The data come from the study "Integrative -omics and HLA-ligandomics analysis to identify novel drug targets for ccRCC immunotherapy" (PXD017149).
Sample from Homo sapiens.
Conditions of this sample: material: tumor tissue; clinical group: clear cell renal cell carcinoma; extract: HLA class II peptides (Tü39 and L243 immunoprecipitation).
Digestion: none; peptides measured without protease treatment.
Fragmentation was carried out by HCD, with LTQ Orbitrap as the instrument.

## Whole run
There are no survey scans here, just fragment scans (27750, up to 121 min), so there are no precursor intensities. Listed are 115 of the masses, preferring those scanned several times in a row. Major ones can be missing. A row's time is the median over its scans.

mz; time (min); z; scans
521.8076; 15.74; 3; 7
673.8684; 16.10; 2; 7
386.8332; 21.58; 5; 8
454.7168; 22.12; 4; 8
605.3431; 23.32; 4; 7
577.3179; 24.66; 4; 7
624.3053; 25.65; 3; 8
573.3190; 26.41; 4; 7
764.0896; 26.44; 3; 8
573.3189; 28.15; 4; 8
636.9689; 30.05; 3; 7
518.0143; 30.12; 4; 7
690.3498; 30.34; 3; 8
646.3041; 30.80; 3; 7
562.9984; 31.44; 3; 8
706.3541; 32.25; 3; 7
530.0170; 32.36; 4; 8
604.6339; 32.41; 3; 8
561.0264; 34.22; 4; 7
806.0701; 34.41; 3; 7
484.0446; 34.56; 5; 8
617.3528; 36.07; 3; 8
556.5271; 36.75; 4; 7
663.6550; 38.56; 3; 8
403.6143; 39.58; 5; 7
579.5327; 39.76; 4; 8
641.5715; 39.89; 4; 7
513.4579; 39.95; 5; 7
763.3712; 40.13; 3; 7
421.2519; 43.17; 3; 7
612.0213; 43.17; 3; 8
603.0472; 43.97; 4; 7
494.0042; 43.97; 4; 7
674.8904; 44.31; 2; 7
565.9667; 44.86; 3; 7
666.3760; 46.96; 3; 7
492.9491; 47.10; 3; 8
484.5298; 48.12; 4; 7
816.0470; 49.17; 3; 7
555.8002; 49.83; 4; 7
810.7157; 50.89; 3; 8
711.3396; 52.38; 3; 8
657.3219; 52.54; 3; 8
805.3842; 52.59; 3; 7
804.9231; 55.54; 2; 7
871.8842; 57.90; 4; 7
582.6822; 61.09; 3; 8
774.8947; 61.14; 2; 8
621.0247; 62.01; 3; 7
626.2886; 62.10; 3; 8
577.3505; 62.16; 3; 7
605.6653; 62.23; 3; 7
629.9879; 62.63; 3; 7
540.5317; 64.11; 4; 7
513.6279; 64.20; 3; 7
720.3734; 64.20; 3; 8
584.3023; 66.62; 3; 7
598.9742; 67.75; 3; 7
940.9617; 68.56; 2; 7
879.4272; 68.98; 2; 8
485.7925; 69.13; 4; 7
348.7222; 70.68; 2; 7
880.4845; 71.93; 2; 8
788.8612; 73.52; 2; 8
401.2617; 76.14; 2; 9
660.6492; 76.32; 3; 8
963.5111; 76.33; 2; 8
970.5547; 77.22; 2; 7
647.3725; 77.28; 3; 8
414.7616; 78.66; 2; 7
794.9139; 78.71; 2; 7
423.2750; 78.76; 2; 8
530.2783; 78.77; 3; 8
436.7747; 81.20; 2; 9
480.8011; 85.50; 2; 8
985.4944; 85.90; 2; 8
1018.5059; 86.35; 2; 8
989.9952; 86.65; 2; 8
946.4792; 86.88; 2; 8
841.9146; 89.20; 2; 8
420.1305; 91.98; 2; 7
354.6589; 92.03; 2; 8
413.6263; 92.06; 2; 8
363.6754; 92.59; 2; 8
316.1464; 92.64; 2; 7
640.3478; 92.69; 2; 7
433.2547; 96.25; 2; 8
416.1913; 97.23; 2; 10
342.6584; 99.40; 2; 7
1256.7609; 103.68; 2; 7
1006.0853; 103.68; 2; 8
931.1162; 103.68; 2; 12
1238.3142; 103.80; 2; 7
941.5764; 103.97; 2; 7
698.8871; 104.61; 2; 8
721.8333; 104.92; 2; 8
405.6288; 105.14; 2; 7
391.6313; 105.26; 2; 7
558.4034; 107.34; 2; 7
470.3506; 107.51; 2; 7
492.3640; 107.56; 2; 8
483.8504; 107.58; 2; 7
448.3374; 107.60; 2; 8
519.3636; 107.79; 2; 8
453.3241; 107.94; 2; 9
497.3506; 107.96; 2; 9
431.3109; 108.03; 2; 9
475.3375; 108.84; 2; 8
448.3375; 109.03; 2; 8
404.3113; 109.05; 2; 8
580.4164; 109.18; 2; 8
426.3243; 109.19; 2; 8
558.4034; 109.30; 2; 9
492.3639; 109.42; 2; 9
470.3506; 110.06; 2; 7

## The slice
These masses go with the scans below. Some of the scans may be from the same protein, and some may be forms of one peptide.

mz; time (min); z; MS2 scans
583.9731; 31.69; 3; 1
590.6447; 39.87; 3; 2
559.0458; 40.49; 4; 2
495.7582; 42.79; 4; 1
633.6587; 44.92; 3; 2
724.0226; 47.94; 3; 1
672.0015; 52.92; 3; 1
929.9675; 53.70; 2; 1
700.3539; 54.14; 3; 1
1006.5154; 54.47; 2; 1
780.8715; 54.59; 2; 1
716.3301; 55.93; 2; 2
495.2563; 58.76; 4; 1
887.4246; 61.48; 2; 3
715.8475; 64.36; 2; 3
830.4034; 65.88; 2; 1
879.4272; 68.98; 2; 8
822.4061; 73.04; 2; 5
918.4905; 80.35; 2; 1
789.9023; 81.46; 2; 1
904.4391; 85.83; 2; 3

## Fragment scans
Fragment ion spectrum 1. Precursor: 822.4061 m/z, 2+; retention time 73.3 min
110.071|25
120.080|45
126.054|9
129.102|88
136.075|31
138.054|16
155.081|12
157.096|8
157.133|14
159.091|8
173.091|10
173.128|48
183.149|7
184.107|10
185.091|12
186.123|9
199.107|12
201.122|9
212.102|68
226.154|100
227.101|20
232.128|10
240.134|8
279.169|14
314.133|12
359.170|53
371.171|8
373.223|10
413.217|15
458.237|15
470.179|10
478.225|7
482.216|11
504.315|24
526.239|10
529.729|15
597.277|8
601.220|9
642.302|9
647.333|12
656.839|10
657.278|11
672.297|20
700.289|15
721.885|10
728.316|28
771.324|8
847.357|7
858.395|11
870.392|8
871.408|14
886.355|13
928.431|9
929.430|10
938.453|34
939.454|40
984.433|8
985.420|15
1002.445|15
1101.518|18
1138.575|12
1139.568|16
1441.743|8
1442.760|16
Leading candidate: IAPNFVMSAAHCVANV (fairly confident)
Ion assignments: y2 232.128, y6 642.302, y9 871.408, y10 1002.445, y11 1101.518, b11 1139.568, y10-H2O 984.433, y10-NH3 985.420, a2 157.133, imm(H) 110.071, imm(F) 120.080

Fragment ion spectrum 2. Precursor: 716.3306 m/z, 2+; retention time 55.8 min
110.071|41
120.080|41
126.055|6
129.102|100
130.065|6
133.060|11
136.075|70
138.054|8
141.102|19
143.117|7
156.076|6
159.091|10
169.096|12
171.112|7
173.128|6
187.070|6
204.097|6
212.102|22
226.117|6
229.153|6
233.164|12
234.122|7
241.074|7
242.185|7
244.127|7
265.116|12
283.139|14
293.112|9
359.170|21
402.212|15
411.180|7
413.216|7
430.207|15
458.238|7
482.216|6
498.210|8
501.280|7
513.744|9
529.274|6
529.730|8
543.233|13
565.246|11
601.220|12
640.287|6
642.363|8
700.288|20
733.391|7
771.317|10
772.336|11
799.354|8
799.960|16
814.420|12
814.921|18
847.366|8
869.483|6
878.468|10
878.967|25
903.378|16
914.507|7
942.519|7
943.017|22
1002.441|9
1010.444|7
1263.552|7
Leading candidate: APNFVMSAAHCVAN (confident)
Ion assignments: y1 133.060, y2 204.097, y5 543.233, y8 772.336, y9 903.378, y10 1002.441, y12 1263.552, b2 169.096, b3 283.139, b4 430.207, b5 529.274, b10++ 513.744, b11++ 565.246, y2-NH3 187.070, a2 141.102, a4 402.212, a5 501.280, int PNF 359.170, int AHCV 411.180, int PNFV 458.238, imm(H) 110.071, imm(F) 120.080

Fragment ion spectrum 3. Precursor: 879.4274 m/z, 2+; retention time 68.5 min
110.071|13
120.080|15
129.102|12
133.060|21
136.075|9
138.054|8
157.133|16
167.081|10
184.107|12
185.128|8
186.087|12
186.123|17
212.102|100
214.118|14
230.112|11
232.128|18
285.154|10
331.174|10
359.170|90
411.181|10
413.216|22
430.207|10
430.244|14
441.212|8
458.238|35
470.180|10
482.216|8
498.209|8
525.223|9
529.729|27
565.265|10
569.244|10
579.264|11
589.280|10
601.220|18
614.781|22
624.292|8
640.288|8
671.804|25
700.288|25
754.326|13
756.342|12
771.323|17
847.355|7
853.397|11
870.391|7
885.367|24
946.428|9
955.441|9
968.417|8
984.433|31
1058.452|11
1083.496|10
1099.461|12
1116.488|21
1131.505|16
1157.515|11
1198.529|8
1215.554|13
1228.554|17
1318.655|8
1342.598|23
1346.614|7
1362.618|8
Compared with scan 1, this peptide measures about 114.04 Da heavier. Shifted by that mass: scan 1's y6 to 756.342 (y7 here), y10 to 1116.488 (y11 here), y11 to 1215.554 (y12 here).
Leading candidate: IAPNFVMSAAHCVANVN (fairly confident)
Ion assignments: y1 133.060, y2 232.128, y7 756.342, y11 1116.488, y12 1215.554, y13 1362.618, b2 185.128, y2-H2O 214.118, y10-NH3 968.417, y11-NH3 1099.461, y12-NH3 1198.529, a2 157.133, imm(H) 110.071, imm(F) 120.080

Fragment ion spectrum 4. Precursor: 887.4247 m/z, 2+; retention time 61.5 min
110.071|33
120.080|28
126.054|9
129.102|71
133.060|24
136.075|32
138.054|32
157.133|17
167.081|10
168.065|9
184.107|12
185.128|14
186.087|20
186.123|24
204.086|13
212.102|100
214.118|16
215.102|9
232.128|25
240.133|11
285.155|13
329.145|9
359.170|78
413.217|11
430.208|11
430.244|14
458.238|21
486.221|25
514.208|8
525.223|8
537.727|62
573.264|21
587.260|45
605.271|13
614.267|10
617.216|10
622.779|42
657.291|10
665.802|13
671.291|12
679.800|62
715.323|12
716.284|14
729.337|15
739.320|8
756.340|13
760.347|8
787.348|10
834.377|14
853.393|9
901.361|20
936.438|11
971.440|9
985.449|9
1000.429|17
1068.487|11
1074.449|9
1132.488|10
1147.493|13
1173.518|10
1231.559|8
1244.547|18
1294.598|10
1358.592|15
Compared with scan 3, this peptide measures about 15.99 Da heavier. Recurring here: scan 3's b2, y1, y2 and y7. Moved by the same mass: that scan's y11 to 1132.488, y12 to 1231.559.
Leading candidate: IAPNFVM[+15.9949]SAAHCVANVN (fairly confident)
Ion assignments: y1 133.060, y2 232.128, y7 756.340, y10 985.449, y11 1132.488, y12 1231.559, b2 185.128, y2-H2O 214.118, y2-NH3 215.102, y3-NH3 329.145, y7-NH3 739.320, y11-CH4SO 1068.487, a2 157.133, imm(H) 110.071, imm(F) 120.080

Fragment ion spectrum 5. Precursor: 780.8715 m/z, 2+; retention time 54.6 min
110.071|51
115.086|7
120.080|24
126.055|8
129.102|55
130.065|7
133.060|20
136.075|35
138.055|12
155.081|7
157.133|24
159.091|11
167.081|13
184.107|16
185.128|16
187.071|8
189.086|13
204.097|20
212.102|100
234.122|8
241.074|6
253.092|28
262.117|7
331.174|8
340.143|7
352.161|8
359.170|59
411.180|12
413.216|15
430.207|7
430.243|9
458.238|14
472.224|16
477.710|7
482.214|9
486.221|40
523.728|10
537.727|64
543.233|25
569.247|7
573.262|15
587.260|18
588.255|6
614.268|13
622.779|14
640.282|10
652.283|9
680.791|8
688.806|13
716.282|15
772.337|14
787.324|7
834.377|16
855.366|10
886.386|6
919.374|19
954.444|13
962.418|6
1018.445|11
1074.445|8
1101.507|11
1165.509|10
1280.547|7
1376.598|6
Relative to scan 4, the neutral mass is about 213.11 Da lighter. Shared peaks include scan 4's b2 and y1. Moved by the same mass: that scan's y7 to 543.233 (y5 here), y10 to 772.337 (y8 here), y11 to 919.374 (y9 here), y12 to 1018.445 (y10 here).
Leading candidate: IAPNFVM[+15.9949]SAAHCVAN (confident)
Ion assignments: y1 133.060, y2 204.097, y5 543.233, y6 614.268, y8 772.337, y9 919.374, y10 1018.445, y11 1165.509, y12++ 640.282, y13 1376.598, y13++ 688.806, b2 185.128, y2-NH3 187.071, y10-CH4SO 954.444, y11-CH4SO 1101.507, a2 157.133, int HCV 340.143, int PNF 359.170, int AHCV 411.180, int APNF 430.207, int PNFV 458.238, imm(H) 110.071, imm(F) 120.080

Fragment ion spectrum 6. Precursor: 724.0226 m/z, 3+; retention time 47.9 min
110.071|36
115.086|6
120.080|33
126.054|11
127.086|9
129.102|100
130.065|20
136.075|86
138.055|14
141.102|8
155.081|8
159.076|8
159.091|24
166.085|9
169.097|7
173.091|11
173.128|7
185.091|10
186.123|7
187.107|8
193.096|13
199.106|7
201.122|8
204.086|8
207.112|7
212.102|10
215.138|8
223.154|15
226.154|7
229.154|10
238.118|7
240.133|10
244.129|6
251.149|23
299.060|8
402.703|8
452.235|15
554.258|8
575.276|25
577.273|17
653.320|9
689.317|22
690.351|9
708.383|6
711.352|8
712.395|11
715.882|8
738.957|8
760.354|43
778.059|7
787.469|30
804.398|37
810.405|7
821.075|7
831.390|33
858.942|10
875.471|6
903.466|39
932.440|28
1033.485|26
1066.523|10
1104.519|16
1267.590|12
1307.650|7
Leading candidate: HLPDNINVYATTAANPRESS (confident)
Ion assignments: y5 575.276, y6 689.317, y7 760.354, y8 831.390, y9 932.440, y10 1033.485, y11 1104.519, y12 1267.590, b2 251.149, b5 577.273, b6 690.351, b7 804.398, b7++ 402.703, b8 903.466, b8++ 452.235, b9 1066.523, a2 223.154, a8 875.471, int AT-H2O 155.081, int AT 173.091, int NP 212.102, int TAA 244.129, int PDNIN 554.258, int PDNINV 653.320, imm(H) 110.071, imm(Y) 136.075

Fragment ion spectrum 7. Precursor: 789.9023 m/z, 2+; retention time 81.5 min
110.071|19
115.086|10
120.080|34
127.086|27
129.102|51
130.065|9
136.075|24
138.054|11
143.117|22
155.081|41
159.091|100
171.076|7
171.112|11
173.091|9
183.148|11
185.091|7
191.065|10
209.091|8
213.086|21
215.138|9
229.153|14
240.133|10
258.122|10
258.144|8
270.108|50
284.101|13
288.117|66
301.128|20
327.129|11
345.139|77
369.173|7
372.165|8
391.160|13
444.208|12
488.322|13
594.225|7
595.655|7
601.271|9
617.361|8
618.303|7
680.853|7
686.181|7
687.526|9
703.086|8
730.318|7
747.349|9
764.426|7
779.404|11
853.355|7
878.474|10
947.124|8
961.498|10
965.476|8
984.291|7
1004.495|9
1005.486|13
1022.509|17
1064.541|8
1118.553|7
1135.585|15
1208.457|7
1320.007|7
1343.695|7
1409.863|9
Leading candidate: VAWNFEKFLVGPDG (confident)
Ion assignments: y2 191.065, y3 288.117, y4 345.139, y5 444.208, y9 961.498, b2 171.112, b5 618.303, b6 747.349, b8 1022.509, b9 1135.585, y3-H2O 270.108, y4-H2O 327.129, b5-NH3 601.271, b6-NH3 730.318, b8-H2O 1004.495, b8-NH3 1005.486, b9-NH3 1118.553, a2 143.117, int GP-CO 127.086, int GP 155.081, int PD-CO 185.091, int PD 213.086, int EK-H2O 240.133, int AW 258.122, int EK 258.144, int WN 301.128, int VGPD 369.173, int AWN 372.165, int NFE 391.160, int KFLV 488.322, imm(F) 120.080, imm(W) 159.091

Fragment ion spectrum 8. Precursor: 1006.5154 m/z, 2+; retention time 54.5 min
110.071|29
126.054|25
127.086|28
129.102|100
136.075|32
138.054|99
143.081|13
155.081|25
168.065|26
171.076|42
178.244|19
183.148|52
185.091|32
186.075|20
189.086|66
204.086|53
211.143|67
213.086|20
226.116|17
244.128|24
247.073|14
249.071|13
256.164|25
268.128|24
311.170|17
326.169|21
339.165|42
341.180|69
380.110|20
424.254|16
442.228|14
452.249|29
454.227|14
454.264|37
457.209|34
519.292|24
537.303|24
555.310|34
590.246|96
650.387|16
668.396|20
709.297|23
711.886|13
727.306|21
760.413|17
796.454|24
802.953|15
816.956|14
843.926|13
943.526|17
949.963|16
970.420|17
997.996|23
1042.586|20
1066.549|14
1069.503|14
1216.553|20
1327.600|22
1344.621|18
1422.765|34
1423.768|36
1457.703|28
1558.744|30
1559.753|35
Leading candidate: LPDKTLQFVKDHPLMDD (confident)
Ion assignments: y2 249.071, y3 380.110, y5 590.246, y6 727.306, y8 970.420, y9 1069.503, y10 1216.553, y11 1344.621, y12 1457.703, y13 1558.744, y14++ 843.926, y16++ 949.963, b2 211.143, b3 326.169, b4 454.264, b5 555.310, b6 668.396, b7 796.454, b8 943.526, b9 1042.586, b12 1422.765, b12++ 711.886, b13++ 760.413, b14++ 816.956, y6-H2O 709.297, y11-NH3 1327.600, b5-H2O 537.303, b6-H2O 650.387, a2 183.148, prec-NH3++ 997.996, int PD-CO 185.091, int PD 213.086, int DK 244.128, int MD 247.073, int PDK 341.180, int PDKT 442.228, int PLMD 457.209, imm(H) 110.071, b12 isotope 1423.768, y13 isotope 1559.753

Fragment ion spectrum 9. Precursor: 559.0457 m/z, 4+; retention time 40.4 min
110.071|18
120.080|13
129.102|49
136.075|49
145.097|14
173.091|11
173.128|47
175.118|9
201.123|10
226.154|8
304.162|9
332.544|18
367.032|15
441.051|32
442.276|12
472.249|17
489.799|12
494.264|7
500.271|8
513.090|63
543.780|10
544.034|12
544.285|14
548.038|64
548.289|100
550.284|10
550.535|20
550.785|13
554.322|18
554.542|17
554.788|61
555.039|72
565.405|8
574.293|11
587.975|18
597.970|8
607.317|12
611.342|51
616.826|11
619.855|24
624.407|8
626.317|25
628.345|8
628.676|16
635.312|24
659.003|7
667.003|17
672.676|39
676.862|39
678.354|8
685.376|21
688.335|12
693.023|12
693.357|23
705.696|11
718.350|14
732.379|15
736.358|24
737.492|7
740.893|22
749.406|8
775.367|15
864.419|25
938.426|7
Leading candidate: TVRDYTQMNELQRRLGPR (confident)
Ion assignments: y1 175.118, y4 442.276, y8+++ 332.544, y10++ 619.855, y11++ 685.376, y12++ 749.406, y14+++ 587.975, y15+++ 626.317, y16+++ 678.354, b2 201.123, b4 472.249, b5 635.312, b6 736.358, b7 864.419, b14+++ 597.970, y8-NH3++ 489.799, y9-NH3++ 554.322, y10-NH3++ 611.342, y11-NH3++ 676.862, y12-NH3++ 740.893, b6-H2O 718.350, a2 173.128, a5 607.317, prec-H2O++++ 554.542, prec-NH3++++ 554.788, imm(Y) 136.075, prec-NH3++++ isotope 555.039

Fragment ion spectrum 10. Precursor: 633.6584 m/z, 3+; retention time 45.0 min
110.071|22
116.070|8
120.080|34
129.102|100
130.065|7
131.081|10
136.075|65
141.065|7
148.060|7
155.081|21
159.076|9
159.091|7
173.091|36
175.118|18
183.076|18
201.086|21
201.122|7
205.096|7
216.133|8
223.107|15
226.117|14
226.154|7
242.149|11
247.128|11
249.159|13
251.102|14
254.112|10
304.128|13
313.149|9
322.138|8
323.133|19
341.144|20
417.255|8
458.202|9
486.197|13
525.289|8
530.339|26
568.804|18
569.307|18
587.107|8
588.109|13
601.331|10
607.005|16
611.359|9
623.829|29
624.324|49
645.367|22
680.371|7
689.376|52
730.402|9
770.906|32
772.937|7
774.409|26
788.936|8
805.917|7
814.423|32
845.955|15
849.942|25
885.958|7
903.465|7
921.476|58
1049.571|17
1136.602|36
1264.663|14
Leading candidate: EAASYIQSKFEDLNKR (confident)
Ion assignments: y1 175.118, y3 417.255, y4 530.339, y5 645.367, y6 774.409, y7 921.476, y8 1049.571, y8++ 525.289, y9 1136.602, y9++ 568.804, y10 1264.663, y11++ 689.376, y12++ 770.906, y13++ 814.423, y14++ 849.942, b2 201.086, y7-H2O 903.465, y10-H2O++ 623.829, y10-NH3++ 624.324, y11-H2O++ 680.371, y13-NH3++ 805.917, b2-H2O 183.076, b3-H2O 254.112, b4-H2O 341.144, a2 173.091, int AS-CO 131.081, int AS-H2O 141.065, int AS 159.076, int SK 216.133, int SY-CO 223.107, int IQ 242.149, int SY 251.102, int ASY-H2O 304.128, int ASY 322.138, imm(F) 120.080, imm(Y) 136.075, y9++ isotope 569.307

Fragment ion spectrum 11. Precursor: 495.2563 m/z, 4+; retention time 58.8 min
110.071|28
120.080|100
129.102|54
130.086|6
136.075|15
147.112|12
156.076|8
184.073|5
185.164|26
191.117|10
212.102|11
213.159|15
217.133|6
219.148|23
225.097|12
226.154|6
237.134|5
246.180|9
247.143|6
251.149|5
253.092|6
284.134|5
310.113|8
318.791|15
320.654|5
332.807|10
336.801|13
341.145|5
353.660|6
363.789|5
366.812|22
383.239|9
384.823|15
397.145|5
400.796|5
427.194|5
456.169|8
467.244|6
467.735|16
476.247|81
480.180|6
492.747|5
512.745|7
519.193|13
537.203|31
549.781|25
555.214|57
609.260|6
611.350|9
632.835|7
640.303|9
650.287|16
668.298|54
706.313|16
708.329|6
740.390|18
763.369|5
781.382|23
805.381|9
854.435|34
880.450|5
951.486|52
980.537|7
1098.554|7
Leading candidate: DHGSTGILVFPNEDLHVK (confident)
Ion assignments: y1 147.112, y2 246.180, y3 383.239, y5 611.350, y6 740.390, y7 854.435, y8 951.486, y8++ 476.247, y9 1098.554, y9++ 549.781, b2 253.092, b3 310.113, b4 397.145, b6 555.214, b7 668.298, b8 781.382, b9 880.450, y1-H2O 129.102, y1-NH3 130.086, y8-H2O++ 467.244, y8-NH3++ 467.735, b5-H2O 480.180, b6-H2O 537.203, b7-H2O 650.287, b8-H2O 763.369, a2 225.097, a7 640.303, int LV-CO 185.164, int PN 212.102, int LV 213.159, int VF-CO 219.148, int HV 237.134, int VF 247.143, int LH 251.149, int PNE 341.145, int PNED 456.169, int PNEDLH 706.313, imm(H) 110.071, imm(F) 120.080

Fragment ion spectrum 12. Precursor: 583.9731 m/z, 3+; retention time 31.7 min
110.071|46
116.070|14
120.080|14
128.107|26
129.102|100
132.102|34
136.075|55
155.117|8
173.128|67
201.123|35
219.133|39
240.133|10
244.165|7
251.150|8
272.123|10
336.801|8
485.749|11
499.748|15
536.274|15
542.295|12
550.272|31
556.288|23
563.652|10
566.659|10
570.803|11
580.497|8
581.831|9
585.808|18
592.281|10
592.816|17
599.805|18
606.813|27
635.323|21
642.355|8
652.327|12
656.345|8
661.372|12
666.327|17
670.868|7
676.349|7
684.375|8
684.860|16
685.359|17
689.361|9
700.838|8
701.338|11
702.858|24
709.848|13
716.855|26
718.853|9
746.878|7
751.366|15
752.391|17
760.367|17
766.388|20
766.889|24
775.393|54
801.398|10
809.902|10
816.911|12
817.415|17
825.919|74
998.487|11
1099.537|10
Leading candidate: VTGNYRKGNAHLGYSL (confident)
Ion assignments: y1 132.102, y2 219.133, y6 689.361, y13++ 746.878, y14++ 775.393, y15++ 825.919, b2 201.123, b11++ 599.805, b12++ 656.345, b13++ 684.860, b14++ 766.388, b15++ 809.902, y14-NH3++ 766.889, y15-H2O++ 816.911, b3-H2O 240.133, b13-NH3++ 676.349, b15-NH3++ 801.398, a2 173.128, int HL 251.150, imm(H) 110.071, imm(Y) 136.075, b13++ isotope 685.359, y15-H2O++ isotope 817.415

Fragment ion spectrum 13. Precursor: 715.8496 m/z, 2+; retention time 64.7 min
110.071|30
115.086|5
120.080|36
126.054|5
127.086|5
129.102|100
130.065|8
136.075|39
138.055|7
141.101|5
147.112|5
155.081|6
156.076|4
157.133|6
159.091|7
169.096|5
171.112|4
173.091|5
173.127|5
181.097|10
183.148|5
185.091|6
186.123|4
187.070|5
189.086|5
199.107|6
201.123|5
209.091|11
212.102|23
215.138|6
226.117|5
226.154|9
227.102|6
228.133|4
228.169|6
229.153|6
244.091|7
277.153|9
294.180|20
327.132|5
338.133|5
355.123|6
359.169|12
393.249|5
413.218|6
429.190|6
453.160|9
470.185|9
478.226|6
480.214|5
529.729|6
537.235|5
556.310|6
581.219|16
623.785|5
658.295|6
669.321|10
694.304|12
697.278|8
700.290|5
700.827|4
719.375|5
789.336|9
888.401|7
Compared with scan 1, this peptide measures about 213.11 Da lighter. Moved by the same mass: scan 1's y6 to 429.190 (y4 here), y9 to 658.295 (y7 here), y10 to 789.336 (y8 here), y11 to 888.401 (y9 here).
Leading candidate: IAPNFVMSAAHCVA (fairly confident); EPEDQLYYVKF (doubtful)
The fragments do not clearly separate these candidates.
Ion assignments for the first candidate: y4 429.190, y7 658.295, y8 789.336, y9 888.401, y12++ 623.785, y2-H2O 171.112, a2 157.133, imm(H) 110.071, imm(F) 120.080

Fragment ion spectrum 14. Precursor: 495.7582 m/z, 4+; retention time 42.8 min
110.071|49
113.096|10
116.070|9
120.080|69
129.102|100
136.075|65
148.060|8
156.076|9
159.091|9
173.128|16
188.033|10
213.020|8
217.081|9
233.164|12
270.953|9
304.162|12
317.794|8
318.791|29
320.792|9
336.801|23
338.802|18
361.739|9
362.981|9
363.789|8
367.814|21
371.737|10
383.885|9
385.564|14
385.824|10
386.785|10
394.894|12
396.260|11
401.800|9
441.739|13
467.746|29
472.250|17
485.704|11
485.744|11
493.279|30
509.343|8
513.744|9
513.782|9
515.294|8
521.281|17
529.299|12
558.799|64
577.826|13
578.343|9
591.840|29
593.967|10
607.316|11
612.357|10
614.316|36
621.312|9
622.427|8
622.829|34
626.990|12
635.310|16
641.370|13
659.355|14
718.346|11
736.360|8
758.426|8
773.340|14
Against scan 9, the neutral mass is about 253.15 Da lighter. Shared peaks include scan 9's b4, b5 and b6. Moved by the same mass, divided by the ion's charge: that scan's y10++ to 493.279 (y8++ here), y11++ to 558.799 (y9++ here), y12++ to 622.829 (y10++ here), y16+++ to 593.967 (y14+++ here).
Leading candidate: TVRDYTQMNELQRRLG (confident)
Ion assignments: y6++ 371.737, y8++ 493.279, y9++ 558.799, y10++ 622.829, y14+++ 593.967, y15+++ 626.990, b4 472.250, b5 635.310, b6 736.360, y5-NH3 612.357, y10-NH3++ 614.316, b6-H2O 718.346, a2 173.128, a5 607.316, imm(Y) 136.075

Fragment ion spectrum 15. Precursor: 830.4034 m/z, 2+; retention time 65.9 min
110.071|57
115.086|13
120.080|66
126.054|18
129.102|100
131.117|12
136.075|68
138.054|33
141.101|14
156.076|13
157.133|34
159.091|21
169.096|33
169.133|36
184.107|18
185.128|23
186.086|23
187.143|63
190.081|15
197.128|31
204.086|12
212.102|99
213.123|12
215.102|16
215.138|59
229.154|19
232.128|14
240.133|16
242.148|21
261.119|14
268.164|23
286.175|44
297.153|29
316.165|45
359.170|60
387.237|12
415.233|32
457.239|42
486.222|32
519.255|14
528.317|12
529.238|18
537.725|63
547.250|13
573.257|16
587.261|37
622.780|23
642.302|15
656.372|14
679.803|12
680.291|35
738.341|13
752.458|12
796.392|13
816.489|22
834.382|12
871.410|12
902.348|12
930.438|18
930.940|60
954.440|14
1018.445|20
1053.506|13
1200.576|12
Against scan 1, this peptide measures about 15.99 Da heavier. Shared peaks include scan 1's y2, y6 and y9. Shifted by that mass: that scan's y10 to 1018.445.
Leading candidate: IAPNFVM[+15.9949]SAAHCVANV (fairly confident)
Ion assignments: y2 232.128, y6 642.302, y9 871.410, y10 1018.445, y14++ 738.341, b2 185.128, y2-NH3 215.102, y10-CH4SO 954.440, y12-CH4SO 1200.576, b9-NH3 930.438, a2 157.133, imm(H) 110.071, imm(F) 120.080

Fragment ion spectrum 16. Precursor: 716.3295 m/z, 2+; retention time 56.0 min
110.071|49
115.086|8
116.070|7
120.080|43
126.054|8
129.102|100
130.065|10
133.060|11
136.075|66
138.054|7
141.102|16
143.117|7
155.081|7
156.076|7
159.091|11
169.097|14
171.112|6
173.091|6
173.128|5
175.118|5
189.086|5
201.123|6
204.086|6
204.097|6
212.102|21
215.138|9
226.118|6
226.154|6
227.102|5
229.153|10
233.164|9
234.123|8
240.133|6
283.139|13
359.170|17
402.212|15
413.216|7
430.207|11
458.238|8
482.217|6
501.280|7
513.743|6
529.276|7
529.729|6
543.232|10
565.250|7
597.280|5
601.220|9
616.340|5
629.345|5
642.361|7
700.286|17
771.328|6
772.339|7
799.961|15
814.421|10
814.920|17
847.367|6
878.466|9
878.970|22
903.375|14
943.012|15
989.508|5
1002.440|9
The same precursor as scan 2 and at about the same time. Shared peaks include scan 2's b10++, b11++, y1, y2, y5, y8, y9 and y10.
Leading candidate: APNFVMSAAHCVAN (confident)
Ion assignments: y1 133.060, y2 204.097, y5 543.232, y8 772.339, y9 903.375, y10 1002.440, b2 169.097, b3 283.139, b4 430.207, b5 529.276, b10++ 513.743, b11++ 565.250, a2 141.102, a4 402.212, a5 501.280, int PNF 359.170, int PNFV 458.238, imm(H) 110.071, imm(F) 120.080

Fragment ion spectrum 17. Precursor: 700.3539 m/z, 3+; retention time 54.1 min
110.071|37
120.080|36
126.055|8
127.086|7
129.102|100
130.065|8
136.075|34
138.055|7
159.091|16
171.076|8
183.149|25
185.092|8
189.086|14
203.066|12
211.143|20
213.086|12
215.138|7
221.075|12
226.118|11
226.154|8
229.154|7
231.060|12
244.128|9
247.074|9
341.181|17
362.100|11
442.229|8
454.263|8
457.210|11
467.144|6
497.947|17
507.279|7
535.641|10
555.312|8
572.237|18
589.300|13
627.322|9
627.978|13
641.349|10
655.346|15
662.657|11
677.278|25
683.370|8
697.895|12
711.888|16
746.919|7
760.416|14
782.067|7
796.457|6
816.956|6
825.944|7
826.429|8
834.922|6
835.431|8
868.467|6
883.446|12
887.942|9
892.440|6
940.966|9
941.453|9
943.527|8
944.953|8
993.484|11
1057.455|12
Compared with scan 8, the neutral mass is about 87.02 Da heavier. Recurring here: scan 8's b2, b4, b5, b7, b8, b12++, b13++ and b14++. Shifted by that mass, divided by the ion's charge: that scan's y3 to 467.144 (y4 here), y5 to 677.278 (y6 here), y8 to 1057.455 (y9 here), y16++ to 993.484 (y17++ here).
Leading candidate: LPDKTLQFVKDHPLMDDS (confident)
Ion assignments: y2 221.075, y4 467.144, y6 677.278, y9 1057.455, y16++ 944.953, y17++ 993.484, y17+++ 662.657, b2 211.143, b4 454.263, b5 555.312, b7 796.457, b8 943.527, b12++ 711.888, b13++ 760.416, b14++ 816.956, y2-H2O 203.066, a2 183.149, int PDK 341.181, int MDD 362.100, int PDKT 442.229, int PLMD 457.210, int PLMDD 572.237, int PDKTLQ 683.370, imm(H) 110.071, imm(F) 120.080

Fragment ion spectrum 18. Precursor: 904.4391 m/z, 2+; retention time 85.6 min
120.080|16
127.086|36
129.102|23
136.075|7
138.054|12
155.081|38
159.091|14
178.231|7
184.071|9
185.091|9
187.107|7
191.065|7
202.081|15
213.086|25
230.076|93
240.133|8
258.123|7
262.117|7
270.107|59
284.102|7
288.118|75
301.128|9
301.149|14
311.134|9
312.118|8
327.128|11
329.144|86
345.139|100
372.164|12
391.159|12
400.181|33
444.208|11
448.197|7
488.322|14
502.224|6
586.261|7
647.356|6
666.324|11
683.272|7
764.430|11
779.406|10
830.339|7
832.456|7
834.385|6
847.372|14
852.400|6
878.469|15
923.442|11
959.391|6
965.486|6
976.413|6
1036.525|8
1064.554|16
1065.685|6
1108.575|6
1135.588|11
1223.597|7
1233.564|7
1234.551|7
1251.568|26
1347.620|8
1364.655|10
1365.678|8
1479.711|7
Compared with scan 7, this peptide measures about 229.07 Da heavier. Shared peaks include that scan's y2, y3, y4 and y5. Shifted by that mass: that scan's b2 to 400.181 (b4 here), b5 to 847.372 (b7 here), b6 to 976.413 (b8 here), b8 to 1251.568 (b10 here), b9 to 1364.655 (b11 here).
Leading candidate: NDVAWNFEKFLVGPDG (confident)
Ion assignments: y2 191.065, y3 288.118, y4 345.139, y5 444.208, y8 832.456, y10 1108.575, y13 1479.711, b2 230.076, b3 329.144, b4 400.181, b5 586.261, b7 847.372, b8 976.413, b10 1251.568, b11 1364.655, y3-H2O 270.107, y4-H2O 327.128, b3-H2O 311.134, b3-NH3 312.118, b6-NH3 683.272, b7-NH3 830.339, b8-NH3 959.391, b10-H2O 1233.564, b10-NH3 1234.551, b11-NH3 1347.620, a2 202.081, a3 301.149, int GP-CO 127.086, int GP 155.081, int PD-CO 185.091, int PD 213.086, int AW 258.123, int NF 262.117, int WN 301.128, int AWN 372.164, int NFE 391.159, int WNF 448.197, int KFLV 488.322, imm(F) 120.080, imm(W) 159.091

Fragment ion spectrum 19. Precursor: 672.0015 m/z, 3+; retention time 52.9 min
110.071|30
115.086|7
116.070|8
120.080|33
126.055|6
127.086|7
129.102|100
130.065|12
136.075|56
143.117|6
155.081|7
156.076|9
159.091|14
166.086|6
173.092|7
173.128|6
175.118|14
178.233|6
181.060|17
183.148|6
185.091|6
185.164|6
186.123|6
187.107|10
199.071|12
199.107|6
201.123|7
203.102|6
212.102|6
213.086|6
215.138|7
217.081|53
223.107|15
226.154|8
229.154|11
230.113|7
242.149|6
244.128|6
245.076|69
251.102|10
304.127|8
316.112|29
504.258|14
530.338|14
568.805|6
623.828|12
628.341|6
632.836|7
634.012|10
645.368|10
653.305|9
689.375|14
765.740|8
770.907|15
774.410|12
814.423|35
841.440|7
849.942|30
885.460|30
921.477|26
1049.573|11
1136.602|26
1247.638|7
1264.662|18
Compared with scan 10, this peptide measures about 115.03 Da heavier. Recurring here: scan 10's y8, y9, y9++, y10, y11++, y12++, y13++ and y14++. Moved by the same mass: scan 10's b2 to 316.112 (b3 here).
Leading candidate: DEAASYIQSKFEDLNKR (confident)
Ion assignments: y1 175.118, y4 530.338, y5 645.368, y6 774.410, y7 921.477, y8 1049.573, y9 1136.602, y9++ 568.805, y10 1264.662, y10++ 632.836, y11++ 689.375, y12++ 770.907, y13++ 814.423, y14++ 849.942, y15++ 885.460, b2 245.076, b3 316.112, y5-NH3 628.341, y10-NH3 1247.638, y10-H2O++ 623.828, a2 217.081, int AAS-H2O 212.102, int SY-CO 223.107, int AAS 230.113, int IQ 242.149, int SY 251.102, imm(F) 120.080, imm(Y) 136.075

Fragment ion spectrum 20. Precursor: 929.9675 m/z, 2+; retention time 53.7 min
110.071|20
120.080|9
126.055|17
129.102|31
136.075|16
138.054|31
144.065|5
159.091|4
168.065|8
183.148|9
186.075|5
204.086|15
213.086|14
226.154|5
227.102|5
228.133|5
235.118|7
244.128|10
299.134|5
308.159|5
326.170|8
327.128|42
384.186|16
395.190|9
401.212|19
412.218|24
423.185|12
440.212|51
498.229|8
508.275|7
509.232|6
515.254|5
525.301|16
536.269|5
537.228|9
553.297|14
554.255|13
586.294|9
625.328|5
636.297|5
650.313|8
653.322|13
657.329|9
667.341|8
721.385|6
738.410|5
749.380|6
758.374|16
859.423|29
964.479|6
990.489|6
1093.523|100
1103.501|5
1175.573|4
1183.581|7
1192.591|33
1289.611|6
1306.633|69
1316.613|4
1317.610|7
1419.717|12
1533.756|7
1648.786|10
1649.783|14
Leading candidate: LPDNINVYATTAANPRE (confident)
Ion assignments: y3 401.212, y4 515.254, y5 586.294, y6 657.329, y7 758.374, y8 859.423, y10 1093.523, y11 1192.591, y12 1306.633, y13 1419.717, y14 1533.756, y15 1648.786, b3 326.170, b4 440.212, b5 553.297, b6 667.341, y3-NH3 384.186, y4-NH3 498.229, y11-NH3 1175.573, y12-NH3 1289.611, b3-H2O 308.159, b4-NH3 423.185, b5-NH3 536.269, b6-NH3 650.313, b7-NH3 749.380, a2 183.148, a4 412.218, a5 525.301, int PD 213.086, int NI 228.133, int TAA 244.128, int PDN 327.128, int PDNIN 554.255, int PDNINV 653.322, imm(Y) 136.075, y15 isotope 1649.783

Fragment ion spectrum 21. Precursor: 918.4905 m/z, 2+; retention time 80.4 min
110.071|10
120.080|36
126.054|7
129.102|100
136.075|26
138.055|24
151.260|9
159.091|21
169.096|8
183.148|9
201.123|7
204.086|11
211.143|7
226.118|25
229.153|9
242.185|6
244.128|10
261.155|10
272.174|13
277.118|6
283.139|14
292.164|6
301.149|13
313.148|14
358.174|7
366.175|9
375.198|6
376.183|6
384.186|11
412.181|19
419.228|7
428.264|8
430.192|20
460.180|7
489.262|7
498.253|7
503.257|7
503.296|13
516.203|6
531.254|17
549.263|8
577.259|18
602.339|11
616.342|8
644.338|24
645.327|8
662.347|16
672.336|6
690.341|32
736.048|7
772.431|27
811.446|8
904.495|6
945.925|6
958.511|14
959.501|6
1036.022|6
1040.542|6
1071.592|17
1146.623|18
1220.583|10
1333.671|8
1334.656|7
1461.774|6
Leading candidate: GDKEFLPQSAFLKWLG (fairly confident)
Ion assignments: y3 375.198, y4 503.296, y10 1146.623, b3 301.149, b4 430.192, b5 577.259, b6 690.341, b11 1220.583, b12 1333.671, b13 1461.774, y8-NH3 904.495, b3-H2O 283.139, b4-H2O 412.181, b6-H2O 672.336, a5 549.263, a6 662.347, int PQS 313.148, int PQSA 384.186, int SAFL 419.228, int LKW 428.264, int PQSAF 531.254, int PQSAFL 644.338, imm(F) 120.080, imm(W) 159.091

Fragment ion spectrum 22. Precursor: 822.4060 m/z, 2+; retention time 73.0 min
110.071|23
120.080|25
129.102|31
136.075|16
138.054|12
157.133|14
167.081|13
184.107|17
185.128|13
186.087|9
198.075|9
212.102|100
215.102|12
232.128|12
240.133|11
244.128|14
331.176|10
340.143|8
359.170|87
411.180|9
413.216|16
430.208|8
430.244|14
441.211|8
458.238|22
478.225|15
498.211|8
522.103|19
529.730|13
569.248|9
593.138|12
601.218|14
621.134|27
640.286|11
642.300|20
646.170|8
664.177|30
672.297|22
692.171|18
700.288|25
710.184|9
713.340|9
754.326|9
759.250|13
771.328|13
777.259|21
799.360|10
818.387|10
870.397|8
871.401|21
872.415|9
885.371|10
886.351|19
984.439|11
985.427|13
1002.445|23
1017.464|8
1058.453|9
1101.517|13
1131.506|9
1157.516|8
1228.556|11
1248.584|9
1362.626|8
Same precursor as scan 1 and at about the same time. Recurring here: scan 1's y2, y6, y9, y10 and y11.
Leading candidate: IAPNFVMSAAHCVANV (confident)
Ion assignments: y2 232.128, y6 642.300, y7 713.340, y9 871.401, y10 1002.445, y11 1101.517, y12 1248.584, y13 1362.626, b2 185.128, y2-NH3 215.102, y10-H2O 984.439, y10-NH3 985.427, a2 157.133, int HCV 340.143, int PNF 359.170, int AHCV 411.180, int APNF 430.208, int PNFV 458.238, imm(H) 110.071, imm(F) 120.080

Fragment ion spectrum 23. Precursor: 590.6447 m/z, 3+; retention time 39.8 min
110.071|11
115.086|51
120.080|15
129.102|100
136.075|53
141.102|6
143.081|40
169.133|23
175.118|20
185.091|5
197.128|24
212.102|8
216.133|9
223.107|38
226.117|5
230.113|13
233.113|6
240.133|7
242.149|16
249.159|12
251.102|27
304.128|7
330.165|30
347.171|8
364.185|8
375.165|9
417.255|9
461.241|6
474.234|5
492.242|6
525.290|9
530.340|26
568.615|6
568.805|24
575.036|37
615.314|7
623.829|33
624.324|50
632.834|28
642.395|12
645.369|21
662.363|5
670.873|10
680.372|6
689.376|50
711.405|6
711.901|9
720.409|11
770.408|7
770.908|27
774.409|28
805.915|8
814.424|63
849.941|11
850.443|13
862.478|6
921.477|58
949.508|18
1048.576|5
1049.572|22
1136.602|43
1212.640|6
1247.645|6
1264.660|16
Relative to scan 10, the neutral mass is about 129.04 Da lighter. Recurring here: scan 10's y8++, y9, y9++, y10, y11++, y12++, y13++ and y14++.
Leading candidate: AASYIQSKFEDLNKR (confident)
Ion assignments: y1 175.118, y3 417.255, y4 530.340, y5 645.369, y6 774.409, y7 921.477, y7++ 461.241, y8 1049.572, y8++ 525.290, y9 1136.602, y9++ 568.805, y10 1264.660, y10++ 632.834, y11++ 689.376, y12++ 770.908, y13++ 814.424, y14++ 849.941, b2 143.081, b3 230.113, y10-NH3 1247.645, y10-H2O++ 623.829, y10-NH3++ 624.324, y11-H2O++ 680.372, y13-NH3++ 805.915, b3-H2O 212.102, b4-H2O 375.165, a2 115.086, int SK 216.133, int SY-CO 223.107, int IQ 242.149, int SY 251.102, int SYI 364.185, int SYIQ 492.242, imm(F) 120.080, imm(Y) 136.075, y14++ isotope 850.443
Probably mixed in: TKGGYTLVSGYPKRLE (3+), giving y5 642.395, y7 862.478, y8 949.508, y9 1048.576

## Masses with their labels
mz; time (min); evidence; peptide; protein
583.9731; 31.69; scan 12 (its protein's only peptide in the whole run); VTGNYRKGNAHLGYSL; ADAMTSL2 (rests on one peptide)
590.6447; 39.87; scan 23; AASYIQSKFEDLNKR; GNAI2
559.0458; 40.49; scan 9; TVRDYTQMNELQRRLGPR; GPX1
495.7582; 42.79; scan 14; TVRDYTQMNELQRRLG; GPX1
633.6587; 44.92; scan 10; EAASYIQSKFEDLNKR; GNAI2
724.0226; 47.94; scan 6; HLPDNINVYATTAANPRESS; LGMN
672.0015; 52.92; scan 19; DEAASYIQSKFEDLNKR; GNAI2
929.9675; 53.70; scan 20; LPDNINVYATTAANPRE; LGMN
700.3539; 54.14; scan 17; LPDKTLQFVKDHPLMDDS; SEMA4D
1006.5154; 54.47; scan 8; LPDKTLQFVKDHPLMDD; SEMA4D
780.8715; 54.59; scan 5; IAPNFVM[+15.9949]SAAHCVAN; ELANE
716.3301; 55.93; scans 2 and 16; APNFVMSAAHCVAN; ELANE
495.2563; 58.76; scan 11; DHGSTGILVFPNEDLHVK; LGMN
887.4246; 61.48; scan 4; IAPNFVM[+15.9949]SAAHCVANVN; ELANE
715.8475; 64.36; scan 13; IAPNFVMSAAHCVA; ELANE
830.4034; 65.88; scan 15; IAPNFVM[+15.9949]SAAHCVANV; ELANE
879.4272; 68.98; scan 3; IAPNFVMSAAHCVANVN; ELANE
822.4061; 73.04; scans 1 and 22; IAPNFVMSAAHCVANV; ELANE
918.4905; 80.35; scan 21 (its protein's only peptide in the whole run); GDKEFLPQSAFLKWLG; LIPA (rests on one peptide)
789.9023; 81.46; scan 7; VAWNFEKFLVGPDG; GPX1
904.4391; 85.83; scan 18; NDVAWNFEKFLVGPDG; GPX1

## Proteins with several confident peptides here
- Scans 1, 2, 3, 4, 5, 13, 15, 16 and 22: 5 peptides of Neutrophil elastase (ELANE, P08246). These scans cover residues 60-76 of its 267 residues.
- Scans 6, 11 and 20: 3 peptides of Legumain (LGMN, Q99538). These scans cover residues 147-164 and 197-216 of its 433 residues.
- Scans 7, 9, 14 and 18: 4 peptides of Glutathione peroxidase 1 (GPX1, P07203). These scans cover residues 52-69 and 158-173 of its 203 residues.
- Scans 8 and 17: 2 peptides of Semaphorin-4D (SEMA4D, Q92854). These scans cover residues 386-403 of its 862 residues.
- Scans 10, 19 and 23: 3 peptides of Guanine nucleotide-binding protein G(i) subunit alpha-2 (GNAI2, P04899). These scans cover residues 298-314 of its 355 residues.